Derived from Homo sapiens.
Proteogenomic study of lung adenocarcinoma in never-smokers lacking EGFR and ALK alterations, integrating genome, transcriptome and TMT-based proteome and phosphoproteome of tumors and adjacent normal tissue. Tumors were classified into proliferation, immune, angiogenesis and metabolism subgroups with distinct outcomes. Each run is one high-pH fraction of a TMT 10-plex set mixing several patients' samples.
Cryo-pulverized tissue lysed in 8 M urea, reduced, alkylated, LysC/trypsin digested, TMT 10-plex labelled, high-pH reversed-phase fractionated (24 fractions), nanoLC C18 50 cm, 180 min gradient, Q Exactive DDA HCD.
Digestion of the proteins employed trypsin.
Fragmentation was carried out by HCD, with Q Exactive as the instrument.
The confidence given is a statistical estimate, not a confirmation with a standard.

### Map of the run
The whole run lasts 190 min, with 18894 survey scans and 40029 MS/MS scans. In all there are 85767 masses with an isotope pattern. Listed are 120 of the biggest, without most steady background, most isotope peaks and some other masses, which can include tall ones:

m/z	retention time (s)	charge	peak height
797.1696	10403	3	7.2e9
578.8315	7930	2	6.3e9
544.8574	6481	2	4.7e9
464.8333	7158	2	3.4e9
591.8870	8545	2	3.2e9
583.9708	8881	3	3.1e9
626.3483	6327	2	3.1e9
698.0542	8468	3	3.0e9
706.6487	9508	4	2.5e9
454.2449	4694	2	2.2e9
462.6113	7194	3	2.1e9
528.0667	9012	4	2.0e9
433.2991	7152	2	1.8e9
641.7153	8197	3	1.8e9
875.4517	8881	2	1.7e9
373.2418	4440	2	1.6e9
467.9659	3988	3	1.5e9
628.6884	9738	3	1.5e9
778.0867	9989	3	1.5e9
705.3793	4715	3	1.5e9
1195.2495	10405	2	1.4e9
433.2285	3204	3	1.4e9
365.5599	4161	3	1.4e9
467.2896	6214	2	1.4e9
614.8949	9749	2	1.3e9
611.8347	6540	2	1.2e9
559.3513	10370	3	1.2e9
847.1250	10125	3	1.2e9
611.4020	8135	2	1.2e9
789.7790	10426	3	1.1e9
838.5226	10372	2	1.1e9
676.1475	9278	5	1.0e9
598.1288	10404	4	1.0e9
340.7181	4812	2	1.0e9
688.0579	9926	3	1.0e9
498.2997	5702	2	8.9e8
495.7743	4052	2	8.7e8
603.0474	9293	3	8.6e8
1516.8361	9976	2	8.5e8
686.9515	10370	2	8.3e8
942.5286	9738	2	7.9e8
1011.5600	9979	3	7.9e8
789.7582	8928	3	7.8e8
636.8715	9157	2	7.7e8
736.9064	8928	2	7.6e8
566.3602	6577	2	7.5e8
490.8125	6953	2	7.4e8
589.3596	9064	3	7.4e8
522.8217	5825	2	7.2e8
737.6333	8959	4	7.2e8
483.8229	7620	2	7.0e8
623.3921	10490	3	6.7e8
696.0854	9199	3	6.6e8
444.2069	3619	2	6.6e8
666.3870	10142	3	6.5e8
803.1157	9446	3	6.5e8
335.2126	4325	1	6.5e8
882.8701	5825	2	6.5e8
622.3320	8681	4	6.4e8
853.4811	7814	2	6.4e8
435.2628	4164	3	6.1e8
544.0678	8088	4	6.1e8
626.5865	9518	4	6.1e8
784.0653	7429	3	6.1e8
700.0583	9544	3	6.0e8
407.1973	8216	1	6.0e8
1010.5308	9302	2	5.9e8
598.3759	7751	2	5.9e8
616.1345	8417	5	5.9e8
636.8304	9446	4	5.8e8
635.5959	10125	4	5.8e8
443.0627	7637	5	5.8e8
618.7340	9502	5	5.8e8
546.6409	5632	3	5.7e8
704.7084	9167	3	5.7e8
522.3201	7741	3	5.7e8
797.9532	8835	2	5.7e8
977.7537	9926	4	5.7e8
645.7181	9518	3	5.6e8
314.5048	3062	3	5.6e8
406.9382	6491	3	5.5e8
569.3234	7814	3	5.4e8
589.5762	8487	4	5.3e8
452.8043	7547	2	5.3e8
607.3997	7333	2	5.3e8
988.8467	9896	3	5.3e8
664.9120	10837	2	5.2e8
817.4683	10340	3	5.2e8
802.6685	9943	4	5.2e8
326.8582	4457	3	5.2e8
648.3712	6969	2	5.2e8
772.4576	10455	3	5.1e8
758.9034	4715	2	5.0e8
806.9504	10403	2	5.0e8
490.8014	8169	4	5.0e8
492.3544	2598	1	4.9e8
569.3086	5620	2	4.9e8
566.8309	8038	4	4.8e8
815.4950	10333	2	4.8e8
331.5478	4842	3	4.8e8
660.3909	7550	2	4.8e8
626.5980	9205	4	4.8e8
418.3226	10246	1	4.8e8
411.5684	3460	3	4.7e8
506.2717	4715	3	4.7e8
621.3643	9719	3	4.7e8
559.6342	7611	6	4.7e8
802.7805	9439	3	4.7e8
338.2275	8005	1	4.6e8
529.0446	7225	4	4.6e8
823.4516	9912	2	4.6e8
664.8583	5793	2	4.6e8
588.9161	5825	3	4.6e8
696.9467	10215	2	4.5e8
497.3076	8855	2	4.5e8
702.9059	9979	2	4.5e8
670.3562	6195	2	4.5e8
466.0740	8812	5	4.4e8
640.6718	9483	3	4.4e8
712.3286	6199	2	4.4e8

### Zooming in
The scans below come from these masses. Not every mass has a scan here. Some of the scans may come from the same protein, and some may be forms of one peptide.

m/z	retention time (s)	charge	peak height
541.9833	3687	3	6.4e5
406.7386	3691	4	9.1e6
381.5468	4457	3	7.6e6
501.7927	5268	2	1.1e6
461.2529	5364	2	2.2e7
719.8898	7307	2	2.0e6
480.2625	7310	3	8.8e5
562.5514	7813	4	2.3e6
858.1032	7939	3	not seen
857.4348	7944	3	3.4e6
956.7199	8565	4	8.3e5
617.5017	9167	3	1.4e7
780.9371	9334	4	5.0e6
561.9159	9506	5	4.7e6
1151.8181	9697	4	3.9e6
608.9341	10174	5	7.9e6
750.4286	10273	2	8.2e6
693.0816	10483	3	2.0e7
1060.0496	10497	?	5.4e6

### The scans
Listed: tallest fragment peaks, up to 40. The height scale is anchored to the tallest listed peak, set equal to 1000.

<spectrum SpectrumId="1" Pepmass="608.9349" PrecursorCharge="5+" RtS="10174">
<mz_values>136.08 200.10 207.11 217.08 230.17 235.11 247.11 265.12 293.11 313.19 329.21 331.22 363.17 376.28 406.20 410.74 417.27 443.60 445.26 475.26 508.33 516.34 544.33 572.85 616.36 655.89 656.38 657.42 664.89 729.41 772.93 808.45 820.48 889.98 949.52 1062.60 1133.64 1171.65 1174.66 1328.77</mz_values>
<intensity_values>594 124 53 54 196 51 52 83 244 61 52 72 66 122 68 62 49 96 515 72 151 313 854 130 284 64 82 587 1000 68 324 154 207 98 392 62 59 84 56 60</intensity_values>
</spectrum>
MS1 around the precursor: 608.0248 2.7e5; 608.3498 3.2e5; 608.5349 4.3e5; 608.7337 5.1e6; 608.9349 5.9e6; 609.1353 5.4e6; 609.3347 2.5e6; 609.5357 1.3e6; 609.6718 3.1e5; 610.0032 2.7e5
What each peak is: 136.08 Imm-Y, 200.10 internal AQ, 207.11 internal YA-28, 217.08 internal SE, 230.17 tag ion, 235.11 internal YA, 265.12 internal YE-28, 293.11 internal YE, 313.19 internal LAQ, 331.22 b1, 363.17 internal AQY, 376.28 y1, 406.20 internal LYE, 417.27 a2, 443.60 y9^3, 445.26 b2, 508.33 y6^2, 516.34 a3, 544.33 b3, 572.85 y7^2, 616.36 y8^2, 655.89 y9-18^2, 656.38 y9-17^2, 657.42 b4, 664.89 y9^2, 729.41 y10^2, 772.93 y11^2, 808.45 y12^2, 820.48 b5, 889.98 y13^2, 949.52 b6, 1062.60 b7, 1133.64 b8, 1328.77 y9
Peptide matches: {"(tmt)-TNVLYELAQYASEPSEQELLRK(tmt) picked at isotope +1": "very strong"}
Source protein: NADPH--cytochrome P450 reductase (POR, P16435)

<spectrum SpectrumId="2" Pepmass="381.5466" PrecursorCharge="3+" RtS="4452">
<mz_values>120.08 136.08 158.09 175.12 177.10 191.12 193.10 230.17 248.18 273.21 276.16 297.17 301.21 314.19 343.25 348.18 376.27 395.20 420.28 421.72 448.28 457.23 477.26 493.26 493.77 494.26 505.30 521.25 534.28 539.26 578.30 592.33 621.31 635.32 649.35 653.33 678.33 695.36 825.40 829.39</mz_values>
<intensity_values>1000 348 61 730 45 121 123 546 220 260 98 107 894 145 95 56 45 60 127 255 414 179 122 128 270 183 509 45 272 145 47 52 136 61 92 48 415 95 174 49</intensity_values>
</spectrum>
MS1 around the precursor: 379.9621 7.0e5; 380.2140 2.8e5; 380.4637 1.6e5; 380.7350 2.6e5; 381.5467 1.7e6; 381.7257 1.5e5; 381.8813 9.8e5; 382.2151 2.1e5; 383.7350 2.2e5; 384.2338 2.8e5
What each peak is: 120.08 Imm-F, 136.08 Imm-Y, 158.09 y1-17, 175.12 y1, 230.17 tag ion, 273.21 a1, 276.16 y4^2, 301.21 b1, 314.19 y2-17, 348.18 y6^2, 420.28 a2, 421.72 y7^2, 448.28 b2, 477.26 y3-17, 505.30 b3, 534.28 y4-17, 592.33 b4, 621.31 y5-17, 649.35 b5, 678.33 y6-17, 695.36 y6, 825.40 y7-17
Peptide matches: {"(tmt)-AFGSGYRR": "very strong"}
Source protein: Eukaryotic translation initiation factor 4B (EIF4B, P23588)

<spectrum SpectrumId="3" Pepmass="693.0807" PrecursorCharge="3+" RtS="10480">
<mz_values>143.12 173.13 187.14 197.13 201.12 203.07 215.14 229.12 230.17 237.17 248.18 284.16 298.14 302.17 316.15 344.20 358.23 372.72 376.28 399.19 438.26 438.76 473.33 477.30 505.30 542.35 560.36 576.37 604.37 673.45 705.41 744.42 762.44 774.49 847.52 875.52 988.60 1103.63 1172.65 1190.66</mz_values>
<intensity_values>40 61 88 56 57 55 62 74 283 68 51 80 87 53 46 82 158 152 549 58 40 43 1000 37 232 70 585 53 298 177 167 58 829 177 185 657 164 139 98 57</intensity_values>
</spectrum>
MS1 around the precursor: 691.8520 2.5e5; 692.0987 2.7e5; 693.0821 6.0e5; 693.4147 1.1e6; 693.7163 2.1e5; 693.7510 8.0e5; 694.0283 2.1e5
What each peak is: 173.13 internal VT-28, 187.14 internal LT-28, 197.13 internal LT-18, 201.12 internal VT, 203.07 internal DS, 215.14 internal LT, 229.12 internal ID, 230.17 tag ion, 237.17 y2^2, 284.16 internal SLT-18, 298.14 internal IDS-18, 302.17 internal SLT, 316.15 internal IDS, 358.23 b1, 376.28 y1, 473.33 y2, 477.30 a2, 505.30 b2, 542.35 y3-18, 560.36 y3, 576.37 a3, 604.37 b3, 673.45 y4, 705.41 b4, 744.42 b5-18, 762.44 b5, 774.49 y5, 847.52 a6, 875.52 b6, 988.60 b7, 1103.63 b8, 1172.65 b9-18, 1190.66 b9
Peptide matches: {"(tmt)-QFVTGIIDSLTISPK(tmt)": "very strong"}
Source protein: Matrilin-2 (MATN2, O00339)

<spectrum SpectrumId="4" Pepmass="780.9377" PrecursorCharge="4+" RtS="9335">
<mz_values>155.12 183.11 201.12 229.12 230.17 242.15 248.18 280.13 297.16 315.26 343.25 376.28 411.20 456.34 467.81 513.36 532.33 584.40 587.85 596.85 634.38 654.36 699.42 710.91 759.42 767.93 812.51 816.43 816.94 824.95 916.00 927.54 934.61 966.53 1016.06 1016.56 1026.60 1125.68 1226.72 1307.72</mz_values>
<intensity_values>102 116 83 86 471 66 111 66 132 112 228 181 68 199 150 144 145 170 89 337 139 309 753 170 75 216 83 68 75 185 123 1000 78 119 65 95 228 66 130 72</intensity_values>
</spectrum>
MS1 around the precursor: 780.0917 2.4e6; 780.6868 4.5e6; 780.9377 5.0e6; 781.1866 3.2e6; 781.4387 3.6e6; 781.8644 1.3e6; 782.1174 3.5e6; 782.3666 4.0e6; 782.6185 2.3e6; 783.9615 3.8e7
What each peak is: 183.11 internal SL-18, 201.12 internal SL, 229.12 internal DL, 230.17 tag ion, 242.15 internal LGA, 315.26 a1, 343.25 b1, 376.28 y1, 456.34 b2, 467.81 y4^2, 513.36 b3, 532.33 y5^2, 584.40 b4, 587.85 y6-18^2, 596.85 y6^2, 654.36 y7^2, 699.42 b5, 710.91 y8^2, 759.42 y9-17^2, 767.93 y9^2, 812.51 b6, 816.43 y10-17^2, 816.94 y10-17^2 M+1, 824.95 y10^2, 916.00 y12-18^2, 927.54 b7, 934.61 y4, 1026.60 b8, 1125.68 b9, 1307.72 y7
Peptide matches: {"(tmt)-ILGADLDVVM(ox)SLNNLDEESNK(tmt)K(tmt)": "strong"}
Source protein: NADPH--cytochrome P450 reductase (POR, P16435)

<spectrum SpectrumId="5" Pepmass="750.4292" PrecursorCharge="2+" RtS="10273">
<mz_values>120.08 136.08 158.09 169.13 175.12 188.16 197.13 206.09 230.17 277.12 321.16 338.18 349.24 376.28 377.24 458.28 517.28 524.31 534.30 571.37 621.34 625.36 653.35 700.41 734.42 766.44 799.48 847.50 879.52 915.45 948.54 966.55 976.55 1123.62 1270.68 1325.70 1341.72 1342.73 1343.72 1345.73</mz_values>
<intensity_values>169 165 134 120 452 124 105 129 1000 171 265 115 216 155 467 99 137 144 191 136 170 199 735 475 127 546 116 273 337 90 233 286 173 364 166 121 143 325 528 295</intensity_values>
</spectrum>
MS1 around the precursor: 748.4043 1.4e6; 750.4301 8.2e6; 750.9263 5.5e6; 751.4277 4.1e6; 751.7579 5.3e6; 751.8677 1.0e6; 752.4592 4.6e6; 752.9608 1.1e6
What each peak is: 120.08 Imm-F, 136.08 Imm-Y, 158.09 y1-17, 169.13 internal PV-28, 175.12 y1, 197.13 internal PV, 230.17 tag ion, 277.12 internal FE, 321.16 y2-17, 338.18 y2, 349.24 a1, 377.24 b1, 517.28 y4-17, 524.31 b2, 534.30 y4, 621.34 y5, 625.36 a3, 653.35 b3, 734.42 y6, 766.44 b4, 847.50 y7, 879.52 b5, 948.54 b6-18, 966.55 b6, 976.55 y8, 1123.62 y9
Peptide matches: {"(tmt)-FFEILSPVYR": "very strong"}
Source protein: Focal adhesion kinase 1 (PTK2, Q05397)

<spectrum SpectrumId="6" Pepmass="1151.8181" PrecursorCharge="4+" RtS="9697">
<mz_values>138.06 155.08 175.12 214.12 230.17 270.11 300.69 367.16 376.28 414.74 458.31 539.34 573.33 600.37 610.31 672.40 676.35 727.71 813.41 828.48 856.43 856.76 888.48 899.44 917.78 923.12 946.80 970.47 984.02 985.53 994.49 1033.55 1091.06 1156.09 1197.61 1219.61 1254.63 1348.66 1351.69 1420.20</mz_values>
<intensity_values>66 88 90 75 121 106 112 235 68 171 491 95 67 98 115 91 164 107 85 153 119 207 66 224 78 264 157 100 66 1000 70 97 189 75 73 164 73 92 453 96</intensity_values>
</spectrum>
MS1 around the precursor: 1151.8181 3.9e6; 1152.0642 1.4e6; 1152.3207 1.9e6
What each peak is: 155.08 internal PG, 175.12 y1, 214.12 internal AAA, 230.17 tag ion, 270.11 internal GPD, 300.69 b3^2, 367.16 internal PGPD, 414.74 b5^2, 458.31 y4, 573.33 y5, 600.37 b3, 610.31 b8^2, 672.40 y6, 676.35 y13^2, 727.71 b14^3, 813.41 b16^3, 828.48 b5, 856.43 b17^3, 856.76 b17^3 M+1, 888.48 y8, 899.44 b18^3, 923.12 b19^3, 946.80 b20^3, 970.47 b21^3, 984.02 b12^2, 985.53 y9, 1033.55 b13^2, 1091.06 b14^2, 1197.61 y11, 1219.61 b8, 1254.63 y12, 1348.66 b9, 1351.69 y13
Peptide matches: {"(tmt)-RVDIDEFDENK(tmt)FVDEQEEAAAAAAEPGPDPSEVDGLLR picked at isotope +2": "strong", "(tmt)-RVDIDEFDENK(tmt)FVDEQ(deam)EEAAAAAAEPGPDPSEVDGLLR picked at isotope +1": "very weak"}
Either deamidation, or the instrument picked a heavier isotope.
Source protein: Actin-related protein 2/3 complex subunit 5-like protein (ARPC5L, Q9BPX5)

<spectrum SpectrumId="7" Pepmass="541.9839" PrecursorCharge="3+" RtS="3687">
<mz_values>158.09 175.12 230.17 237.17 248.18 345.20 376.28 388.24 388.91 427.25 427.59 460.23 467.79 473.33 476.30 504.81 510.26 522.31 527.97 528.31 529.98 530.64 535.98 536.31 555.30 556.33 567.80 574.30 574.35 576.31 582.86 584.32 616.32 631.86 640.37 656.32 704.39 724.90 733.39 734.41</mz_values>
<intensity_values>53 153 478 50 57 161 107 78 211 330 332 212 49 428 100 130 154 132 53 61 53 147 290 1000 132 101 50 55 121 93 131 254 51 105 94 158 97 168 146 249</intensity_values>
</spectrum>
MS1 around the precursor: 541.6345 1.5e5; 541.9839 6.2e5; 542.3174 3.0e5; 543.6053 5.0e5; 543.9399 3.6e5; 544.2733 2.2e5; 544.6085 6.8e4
What each peak is: 230.17 tag ion, 237.17 y2^2, 345.20 b1, 376.28 y1, 388.91 y8^3, 427.25 y9^3, 427.59 y9^3 M+1, 460.23 b2, 467.79 y6-17^2, 473.33 y2, 476.30 y6^2, 504.81 y7^2, 535.98 precursor-18^3, 536.31 precursor-17^3, 567.80 b8-17^2, 574.35 y8-17^2, 576.31 b8^2, 582.86 y8^2, 616.32 b3, 631.86 y9-17^2, 640.37 y9^2, 656.32 b4-17
Peptide matches: {"(tmt)-DDRGPPQRPK(tmt)": "very strong"}
Source protein: Eukaryotic translation initiation factor 4B (EIF4B, P23588)

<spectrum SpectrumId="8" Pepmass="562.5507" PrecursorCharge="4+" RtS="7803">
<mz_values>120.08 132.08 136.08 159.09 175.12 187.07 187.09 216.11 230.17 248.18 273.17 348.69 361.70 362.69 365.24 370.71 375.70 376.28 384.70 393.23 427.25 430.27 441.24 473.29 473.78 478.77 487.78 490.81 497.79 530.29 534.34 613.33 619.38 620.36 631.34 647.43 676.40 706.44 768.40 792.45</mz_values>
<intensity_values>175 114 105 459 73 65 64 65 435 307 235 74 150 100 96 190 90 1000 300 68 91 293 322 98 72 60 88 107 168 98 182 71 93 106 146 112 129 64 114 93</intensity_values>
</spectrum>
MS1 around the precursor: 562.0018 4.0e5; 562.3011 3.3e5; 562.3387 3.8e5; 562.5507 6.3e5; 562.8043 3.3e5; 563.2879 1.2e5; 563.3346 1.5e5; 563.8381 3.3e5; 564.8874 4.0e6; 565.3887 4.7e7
What each peak is: 120.08 Imm-F, 136.08 Imm-Y, 159.09 Imm-W, 187.07 internal GE, 230.17 tag ion, 273.17 y2-17^2, 365.24 a1, 375.70 b4-18^2, 376.28 y1, 384.70 b4^2, 393.23 b1, 441.24 b5^2, 497.79 b6^2, 530.29 b2, 613.33 b3-18, 619.38 y3, 631.34 b3, 676.40 y4, 768.40 b4
Peptide matches: {"(tmt)-YHTHLLQFDGEGGWK(tmt) picked at isotope +1": "very strong"}
Source protein: ATP-binding cassette sub-family D member 1 (ABCD1, P33897)

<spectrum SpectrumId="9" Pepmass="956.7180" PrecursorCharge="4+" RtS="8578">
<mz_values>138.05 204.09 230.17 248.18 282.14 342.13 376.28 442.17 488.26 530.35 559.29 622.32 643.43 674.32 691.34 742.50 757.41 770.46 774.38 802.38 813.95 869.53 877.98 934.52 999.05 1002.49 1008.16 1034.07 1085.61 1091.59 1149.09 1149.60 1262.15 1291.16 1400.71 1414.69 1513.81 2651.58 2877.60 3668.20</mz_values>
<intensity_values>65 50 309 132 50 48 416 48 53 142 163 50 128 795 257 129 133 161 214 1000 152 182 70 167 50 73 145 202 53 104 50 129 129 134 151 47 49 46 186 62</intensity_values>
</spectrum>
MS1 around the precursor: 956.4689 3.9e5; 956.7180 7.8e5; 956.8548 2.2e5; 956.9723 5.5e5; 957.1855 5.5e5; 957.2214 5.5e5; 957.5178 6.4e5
What each peak is: 230.17 tag ion, 282.14 internal PPS, 342.13 internal PED, 376.28 y1, 442.17 internal PPSC(cam), 488.26 b2, 559.29 b3, 674.32 b4, 757.41 y4, 774.38 a5, 802.38 b5, 813.95 y12^2, 877.98 y13^2, 934.52 y14^2, 1034.07 y16^2, 1091.59 y17^2, 1149.09 y18^2, 1149.60 y18^2 M+1, 1262.15 y20^2, 1513.81 y11
Peptide matches: {"(tmt)-EEADQPPSC(cam)GPEDDAQLQLALSLSREEHDK(tmt) picked at isotope +1": "strong"}
Source protein: Epsin-1 (EPN1, Q9Y6I3)

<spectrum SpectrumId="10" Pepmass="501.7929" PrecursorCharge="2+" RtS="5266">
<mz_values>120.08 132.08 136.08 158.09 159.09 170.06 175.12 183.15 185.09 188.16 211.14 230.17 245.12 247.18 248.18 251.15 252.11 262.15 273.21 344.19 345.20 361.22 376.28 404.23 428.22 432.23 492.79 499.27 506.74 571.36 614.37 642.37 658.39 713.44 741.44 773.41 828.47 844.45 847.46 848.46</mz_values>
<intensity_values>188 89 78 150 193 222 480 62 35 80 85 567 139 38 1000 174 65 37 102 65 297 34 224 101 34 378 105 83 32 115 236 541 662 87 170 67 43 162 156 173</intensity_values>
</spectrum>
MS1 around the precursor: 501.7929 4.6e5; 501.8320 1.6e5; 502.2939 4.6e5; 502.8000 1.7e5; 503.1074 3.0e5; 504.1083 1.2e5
What each peak is: 158.09 y1-17, 175.12 y1, 183.15 internal PL-28, 185.09 internal SP, 211.14 internal PL, 230.17 tag ion, 245.12 y2-17, 262.15 y2, 344.19 y3-17, 345.20 b1, 361.22 y3, 404.23 a2, 432.23 b2, 492.79 precursor-18^2, 571.36 y5, 614.37 a4, 642.37 b4, 658.39 y6, 713.44 a5, 741.44 b5, 828.47 b6
Peptide matches: {"(tmt)-N(deam)SPLVSR": "very strong"}
Source protein: Malate dehydrogenase, mitochondrial (MDH2, P40926)

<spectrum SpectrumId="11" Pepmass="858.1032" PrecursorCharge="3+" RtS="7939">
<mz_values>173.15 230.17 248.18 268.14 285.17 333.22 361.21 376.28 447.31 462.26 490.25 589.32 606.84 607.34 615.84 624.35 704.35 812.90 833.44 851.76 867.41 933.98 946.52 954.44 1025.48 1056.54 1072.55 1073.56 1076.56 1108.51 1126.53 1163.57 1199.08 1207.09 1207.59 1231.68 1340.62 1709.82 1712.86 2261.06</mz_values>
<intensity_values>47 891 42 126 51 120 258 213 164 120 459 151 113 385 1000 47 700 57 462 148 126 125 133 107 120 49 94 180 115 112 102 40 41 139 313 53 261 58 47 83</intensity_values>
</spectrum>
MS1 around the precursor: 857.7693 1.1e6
What each peak is: 230.17 tag ion, 285.17 internal QR, 333.22 a1, 361.21 b1, 376.28 y1, 447.31 y2, 462.26 a2, 490.25 b2, 589.32 b3, 606.84 y8-18^2, 607.34 y3, 615.84 y8^2, 704.35 b4, 812.90 b12^2, 833.44 y5, 851.76 precursor-17^3, 867.41 b5, 933.98 y14^2, 946.52 y6, 954.44 b6, 1025.48 b7, 1108.51 b8-18, 1126.53 b8, 1207.59 b9-18, 1340.62 b10
Peptide matches: {"(tmt)-MEVDYSATVDQRLPEC(cam)AK(tmt) picked at isotope +2": "very strong"}
Source protein: 26S proteasome non-ATPase regulatory subunit 12 (PSMD12, O00232)

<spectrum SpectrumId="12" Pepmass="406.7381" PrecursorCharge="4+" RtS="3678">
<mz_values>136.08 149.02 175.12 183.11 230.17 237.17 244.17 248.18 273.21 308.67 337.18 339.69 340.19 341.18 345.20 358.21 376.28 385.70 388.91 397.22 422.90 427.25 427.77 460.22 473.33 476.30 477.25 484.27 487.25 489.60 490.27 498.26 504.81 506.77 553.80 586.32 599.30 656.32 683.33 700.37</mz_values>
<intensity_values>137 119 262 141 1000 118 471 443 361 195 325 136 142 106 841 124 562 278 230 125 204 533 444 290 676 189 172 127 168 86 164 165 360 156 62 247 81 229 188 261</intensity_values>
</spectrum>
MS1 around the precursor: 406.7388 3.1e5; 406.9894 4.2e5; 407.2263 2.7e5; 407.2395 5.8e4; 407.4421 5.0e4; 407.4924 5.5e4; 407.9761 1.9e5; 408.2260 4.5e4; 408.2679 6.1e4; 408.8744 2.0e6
The same neutral mass as scan 7, at another charge and at about the same time. Recurring here: scan 7's b2, y1, y2, y2^2, y6^2, y7^2, y8^3 and y9^3.
What each peak is: 230.17 tag ion, 237.17 y2^2, 308.67 b3^2, 337.18 b4^2, 345.20 b1, 376.28 y1, 385.70 b5^2, 388.91 y8^3, 427.25 y9^3, 427.77 y5^2, 460.22 b2, 473.33 y2, 476.30 y6^2, 498.26 b7^2, 504.81 y7^2, 599.30 b3-17, 656.32 b4-17
Peptide matches: {"(tmt)-DDRGPPQRPK(tmt)": "very strong"}
Source protein: Eukaryotic translation initiation factor 4B (EIF4B, P23588)

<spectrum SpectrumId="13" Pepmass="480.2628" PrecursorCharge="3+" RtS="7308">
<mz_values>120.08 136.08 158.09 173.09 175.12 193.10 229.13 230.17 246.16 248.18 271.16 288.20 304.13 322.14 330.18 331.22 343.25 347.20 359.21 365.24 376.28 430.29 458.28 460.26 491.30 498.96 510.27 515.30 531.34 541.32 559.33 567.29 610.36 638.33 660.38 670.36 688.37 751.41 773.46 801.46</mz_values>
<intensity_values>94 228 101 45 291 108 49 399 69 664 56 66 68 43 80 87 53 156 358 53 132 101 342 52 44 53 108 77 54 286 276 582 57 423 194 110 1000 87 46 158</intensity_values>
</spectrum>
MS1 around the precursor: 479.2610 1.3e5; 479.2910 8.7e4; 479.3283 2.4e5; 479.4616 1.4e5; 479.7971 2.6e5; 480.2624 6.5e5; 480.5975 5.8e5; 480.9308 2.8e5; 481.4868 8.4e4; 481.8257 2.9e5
What each peak is: 136.08 Imm-Y, 158.09 y1-17, 173.09 internal TA, 175.12 y1, 229.13 y2-17, 230.17 tag ion, 246.16 y2, 304.13 internal GYT-18, 322.14 internal GYT, 330.18 y3-17, 331.22 a1, 347.20 y3, 359.21 b1, 430.29 a2, 458.28 b2, 510.27 y4, 531.34 a3, 541.32 b3-18, 559.33 b3, 567.29 y5, 638.33 y6, 660.38 a4, 670.36 b4-18, 688.37 b4, 751.41 y7, 773.46 a5, 801.46 b5
Peptide matches: {"(tmt)-EVTELAGYTAR": "very strong"}
Source protein: ATP-binding cassette sub-family D member 1 (ABCD1, P33897) (or a close relative)

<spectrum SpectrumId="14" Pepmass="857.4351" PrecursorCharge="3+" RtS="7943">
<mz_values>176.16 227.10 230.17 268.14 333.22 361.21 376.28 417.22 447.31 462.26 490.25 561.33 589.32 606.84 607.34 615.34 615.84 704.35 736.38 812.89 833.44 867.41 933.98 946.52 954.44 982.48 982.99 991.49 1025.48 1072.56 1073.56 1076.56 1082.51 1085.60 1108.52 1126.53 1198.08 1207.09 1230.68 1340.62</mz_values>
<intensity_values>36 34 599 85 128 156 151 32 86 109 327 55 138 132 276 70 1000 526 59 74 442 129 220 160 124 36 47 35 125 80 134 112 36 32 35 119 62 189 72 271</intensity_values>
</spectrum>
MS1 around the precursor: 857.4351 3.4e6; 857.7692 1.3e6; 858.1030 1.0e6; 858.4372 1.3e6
What each peak is: 227.10 internal PE, 230.17 tag ion, 333.22 a1, 361.21 b1, 376.28 y1, 417.22 y5^2, 447.31 y2, 462.26 a2, 490.25 b2, 561.33 a3, 589.32 b3, 606.84 y8-18^2, 607.34 y3, 615.84 y8^2, 704.35 b4, 736.38 y4, 812.89 b12^2, 833.44 y5, 867.41 b5, 933.98 y14^2, 946.52 y6, 954.44 b6, 982.48 b15^2, 982.99 y15-17^2, 991.49 y15^2, 1025.48 b7, 1085.60 y7-17, 1108.52 b8-18, 1126.53 b8, 1230.68 y8, 1340.62 b10
Peptide matches: {"(tmt)-MEVDYSATVDQRLPEC(cam)AK(tmt)": "very strong"}
Source protein: 26S proteasome non-ATPase regulatory subunit 12 (PSMD12, O00232)

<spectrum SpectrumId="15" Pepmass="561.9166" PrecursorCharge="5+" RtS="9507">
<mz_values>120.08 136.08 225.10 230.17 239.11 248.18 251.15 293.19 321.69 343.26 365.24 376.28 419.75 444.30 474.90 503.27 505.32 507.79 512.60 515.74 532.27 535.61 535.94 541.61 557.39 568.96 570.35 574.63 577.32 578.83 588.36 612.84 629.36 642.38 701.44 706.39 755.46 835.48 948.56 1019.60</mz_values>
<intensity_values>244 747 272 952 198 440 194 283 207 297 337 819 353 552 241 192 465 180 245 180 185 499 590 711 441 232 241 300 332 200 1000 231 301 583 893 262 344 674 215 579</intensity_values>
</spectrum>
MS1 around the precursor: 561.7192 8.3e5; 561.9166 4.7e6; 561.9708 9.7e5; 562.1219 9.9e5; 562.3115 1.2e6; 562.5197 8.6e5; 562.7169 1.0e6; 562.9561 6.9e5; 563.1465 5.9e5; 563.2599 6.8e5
What each peak is: 136.08 Imm-Y, 225.10 internal SH, 230.17 tag ion, 239.11 internal HT, 251.15 internal HI, 343.26 b1, 376.28 y1, 419.75 y5^2, 444.30 b2, 557.39 b3, 570.35 y3-18, 577.32 y8^2, 578.83 b8^2, 588.36 y3, 612.84 y9^2, 629.36 b9^2, 701.44 y4, 706.39 b11^2, 835.48 b5, 948.56 b6, 1019.60 b7
Peptide matches: {"(tmt)-LTLYDIAHTPGVAADLSHIE(-h2o)TK(tmt)": "weak", "(tmt)-LTLYDIAHTPGVAADLSHIET(-h2o)K(tmt)": "weak"}
The site of the modification is ambiguous.
Source protein: Malate dehydrogenase, mitochondrial (MDH2, P40926)

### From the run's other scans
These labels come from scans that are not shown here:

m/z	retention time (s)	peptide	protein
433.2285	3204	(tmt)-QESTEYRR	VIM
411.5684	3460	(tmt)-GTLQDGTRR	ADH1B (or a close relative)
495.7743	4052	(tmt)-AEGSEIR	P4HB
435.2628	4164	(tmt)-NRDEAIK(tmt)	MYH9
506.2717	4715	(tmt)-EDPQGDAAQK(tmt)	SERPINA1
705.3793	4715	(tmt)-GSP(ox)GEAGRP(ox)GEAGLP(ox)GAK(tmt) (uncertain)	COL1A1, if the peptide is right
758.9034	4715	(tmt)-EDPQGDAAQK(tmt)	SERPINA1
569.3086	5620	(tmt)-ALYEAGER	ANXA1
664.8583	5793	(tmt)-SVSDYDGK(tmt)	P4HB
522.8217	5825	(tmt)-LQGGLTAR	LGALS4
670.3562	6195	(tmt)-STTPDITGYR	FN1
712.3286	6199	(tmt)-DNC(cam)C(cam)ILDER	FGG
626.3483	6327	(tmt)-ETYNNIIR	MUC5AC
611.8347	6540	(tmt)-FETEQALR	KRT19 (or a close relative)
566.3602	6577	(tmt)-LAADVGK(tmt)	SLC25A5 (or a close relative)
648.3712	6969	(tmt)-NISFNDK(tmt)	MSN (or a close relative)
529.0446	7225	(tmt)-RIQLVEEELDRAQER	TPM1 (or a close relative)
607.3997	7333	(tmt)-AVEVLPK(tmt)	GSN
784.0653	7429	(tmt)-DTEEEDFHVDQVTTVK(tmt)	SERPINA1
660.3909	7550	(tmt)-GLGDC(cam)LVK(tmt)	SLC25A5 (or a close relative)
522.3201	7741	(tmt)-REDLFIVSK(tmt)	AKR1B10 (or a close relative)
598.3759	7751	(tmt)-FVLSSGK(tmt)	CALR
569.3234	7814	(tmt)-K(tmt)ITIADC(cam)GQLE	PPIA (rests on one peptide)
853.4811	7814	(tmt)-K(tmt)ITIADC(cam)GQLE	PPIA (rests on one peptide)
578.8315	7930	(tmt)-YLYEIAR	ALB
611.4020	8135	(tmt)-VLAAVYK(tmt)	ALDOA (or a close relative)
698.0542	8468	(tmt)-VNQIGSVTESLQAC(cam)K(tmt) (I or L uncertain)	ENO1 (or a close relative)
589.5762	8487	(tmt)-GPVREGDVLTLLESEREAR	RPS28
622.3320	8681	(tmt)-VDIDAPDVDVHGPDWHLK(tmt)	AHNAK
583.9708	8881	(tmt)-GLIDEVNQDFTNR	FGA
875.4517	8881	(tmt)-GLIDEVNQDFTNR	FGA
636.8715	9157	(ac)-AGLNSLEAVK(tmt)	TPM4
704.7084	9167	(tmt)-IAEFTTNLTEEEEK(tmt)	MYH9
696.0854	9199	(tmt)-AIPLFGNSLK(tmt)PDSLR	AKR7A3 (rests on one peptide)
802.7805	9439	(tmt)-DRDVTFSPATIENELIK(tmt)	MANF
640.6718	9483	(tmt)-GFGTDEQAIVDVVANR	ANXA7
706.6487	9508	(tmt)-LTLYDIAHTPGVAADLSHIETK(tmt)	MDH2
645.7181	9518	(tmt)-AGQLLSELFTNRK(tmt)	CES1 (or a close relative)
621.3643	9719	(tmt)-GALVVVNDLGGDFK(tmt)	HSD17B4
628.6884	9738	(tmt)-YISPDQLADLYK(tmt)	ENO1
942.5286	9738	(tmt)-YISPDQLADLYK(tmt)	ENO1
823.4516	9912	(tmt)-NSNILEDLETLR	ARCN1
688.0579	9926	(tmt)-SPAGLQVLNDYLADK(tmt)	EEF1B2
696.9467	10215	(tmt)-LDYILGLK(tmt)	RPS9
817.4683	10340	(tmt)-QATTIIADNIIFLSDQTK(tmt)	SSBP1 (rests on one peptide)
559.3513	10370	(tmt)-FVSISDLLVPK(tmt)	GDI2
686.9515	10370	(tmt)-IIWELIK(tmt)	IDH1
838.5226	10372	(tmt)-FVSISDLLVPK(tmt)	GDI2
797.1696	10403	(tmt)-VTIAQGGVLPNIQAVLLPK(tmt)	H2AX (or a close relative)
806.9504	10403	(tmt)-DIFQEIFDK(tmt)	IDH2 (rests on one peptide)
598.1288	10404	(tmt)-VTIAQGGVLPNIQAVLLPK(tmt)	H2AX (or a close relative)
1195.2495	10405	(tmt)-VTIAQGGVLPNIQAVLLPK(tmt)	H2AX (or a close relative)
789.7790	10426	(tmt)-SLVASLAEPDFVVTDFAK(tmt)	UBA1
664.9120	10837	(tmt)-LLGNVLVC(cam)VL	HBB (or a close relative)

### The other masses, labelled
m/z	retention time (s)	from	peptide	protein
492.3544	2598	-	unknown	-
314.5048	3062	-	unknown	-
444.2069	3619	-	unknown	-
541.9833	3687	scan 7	(tmt)-DDRGPPQRPK(tmt)	EIF4B
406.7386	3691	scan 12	(tmt)-DDRGPPQRPK(tmt)	EIF4B
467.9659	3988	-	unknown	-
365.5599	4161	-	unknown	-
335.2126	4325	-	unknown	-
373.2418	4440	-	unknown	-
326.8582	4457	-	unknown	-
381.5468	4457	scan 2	(tmt)-AFGSGYRR	EIF4B
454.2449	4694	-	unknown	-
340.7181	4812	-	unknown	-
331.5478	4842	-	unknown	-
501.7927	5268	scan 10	(tmt)-N(deam)SPLVSR	MDH2
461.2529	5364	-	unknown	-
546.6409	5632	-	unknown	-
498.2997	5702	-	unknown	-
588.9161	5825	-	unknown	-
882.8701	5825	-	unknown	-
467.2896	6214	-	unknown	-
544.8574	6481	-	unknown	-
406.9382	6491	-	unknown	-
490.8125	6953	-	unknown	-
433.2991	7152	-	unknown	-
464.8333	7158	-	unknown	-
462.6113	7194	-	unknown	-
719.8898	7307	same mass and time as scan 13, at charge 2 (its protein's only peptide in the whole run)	(tmt)-EVTELAGYTAR	ABCD1 (or a close relative) (rests on one peptide)
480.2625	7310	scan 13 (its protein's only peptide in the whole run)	(tmt)-EVTELAGYTAR	ABCD1 (or a close relative) (rests on one peptide)
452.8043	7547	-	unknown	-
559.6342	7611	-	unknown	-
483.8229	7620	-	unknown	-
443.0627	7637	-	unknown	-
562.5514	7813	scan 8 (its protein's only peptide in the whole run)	(tmt)-YHTHLLQFDGEGGWK(tmt) picked at isotope +1	ABCD1 (rests on one peptide)
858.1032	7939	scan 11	(tmt)-MEVDYSATVDQRLPEC(cam)AK(tmt) picked at isotope +2	PSMD12
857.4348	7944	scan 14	(tmt)-MEVDYSATVDQRLPEC(cam)AK(tmt)	PSMD12
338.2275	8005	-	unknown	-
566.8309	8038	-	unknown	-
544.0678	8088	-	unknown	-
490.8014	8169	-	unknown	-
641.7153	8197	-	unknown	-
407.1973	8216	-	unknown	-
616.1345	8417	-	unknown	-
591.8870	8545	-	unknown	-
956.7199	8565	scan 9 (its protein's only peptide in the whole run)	(tmt)-EEADQPPSC(cam)GPEDDAQLQLALSLSREEHDK(tmt) picked at isotope +1	EPN1 (rests on one peptide)
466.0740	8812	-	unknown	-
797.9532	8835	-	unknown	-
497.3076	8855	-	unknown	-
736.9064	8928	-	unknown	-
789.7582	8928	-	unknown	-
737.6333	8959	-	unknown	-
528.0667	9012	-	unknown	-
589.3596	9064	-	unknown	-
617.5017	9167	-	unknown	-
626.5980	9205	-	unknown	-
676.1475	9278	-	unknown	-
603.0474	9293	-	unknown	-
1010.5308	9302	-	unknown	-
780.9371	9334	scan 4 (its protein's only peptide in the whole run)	(tmt)-ILGADLDVVM(ox)SLNNLDEESNK(tmt)K(tmt)	POR (rests on one peptide)
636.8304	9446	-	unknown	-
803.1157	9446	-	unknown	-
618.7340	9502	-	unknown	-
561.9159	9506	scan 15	(tmt)-LTLYDIAHTPGVAADLSHIE(-h2o)TK(tmt) (site uncertain)	MDH2
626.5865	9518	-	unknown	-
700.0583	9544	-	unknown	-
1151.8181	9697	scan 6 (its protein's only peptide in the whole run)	(tmt)-RVDIDEFDENK(tmt)FVDEQEEAAAAAAEPGPDPSEVDGLLR picked at isotope +2	ARPC5L (rests on one peptide)
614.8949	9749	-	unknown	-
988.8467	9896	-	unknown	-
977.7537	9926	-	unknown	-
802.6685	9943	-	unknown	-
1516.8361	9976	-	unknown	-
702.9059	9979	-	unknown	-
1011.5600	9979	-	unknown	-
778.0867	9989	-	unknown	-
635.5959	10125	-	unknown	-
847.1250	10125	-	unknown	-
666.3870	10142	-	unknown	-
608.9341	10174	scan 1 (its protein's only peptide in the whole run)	(tmt)-TNVLYELAQYASEPSEQELLRK(tmt) picked at isotope +1	POR (rests on one peptide)
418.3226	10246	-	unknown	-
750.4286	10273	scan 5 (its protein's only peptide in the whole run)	(tmt)-FFEILSPVYR	PTK2 (rests on one peptide)
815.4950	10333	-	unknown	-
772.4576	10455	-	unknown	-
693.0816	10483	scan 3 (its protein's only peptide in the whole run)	(tmt)-QFVTGIIDSLTISPK(tmt)	MATN2 (rests on one peptide)
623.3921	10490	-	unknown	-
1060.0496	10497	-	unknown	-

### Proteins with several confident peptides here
- Scans 1 and 4: 2 peptides of NADPH--cytochrome P450 reductase (POR, P16435). These scans cover residues 337-358 and 383-404 of its 677 residues.
- Scans 2, 7 and 12: 2 peptides of Eukaryotic translation initiation factor 4B (EIF4B, P23588). These scans cover residues 280-287 and 324-333 of its 611 residues.
- Scans 8 and 13: 2 peptides of ATP-binding cassette sub-family D member 1 (ABCD1, P33897). These scans cover residues 408-418 and 666-680 of its 745 residues. 1 of the peptides could also come from a close relative.
- Scans 10 and 15: 2 peptides of Malate dehydrogenase, mitochondrial (MDH2, P40926). These scans cover residues 46-74 of its 338 residues.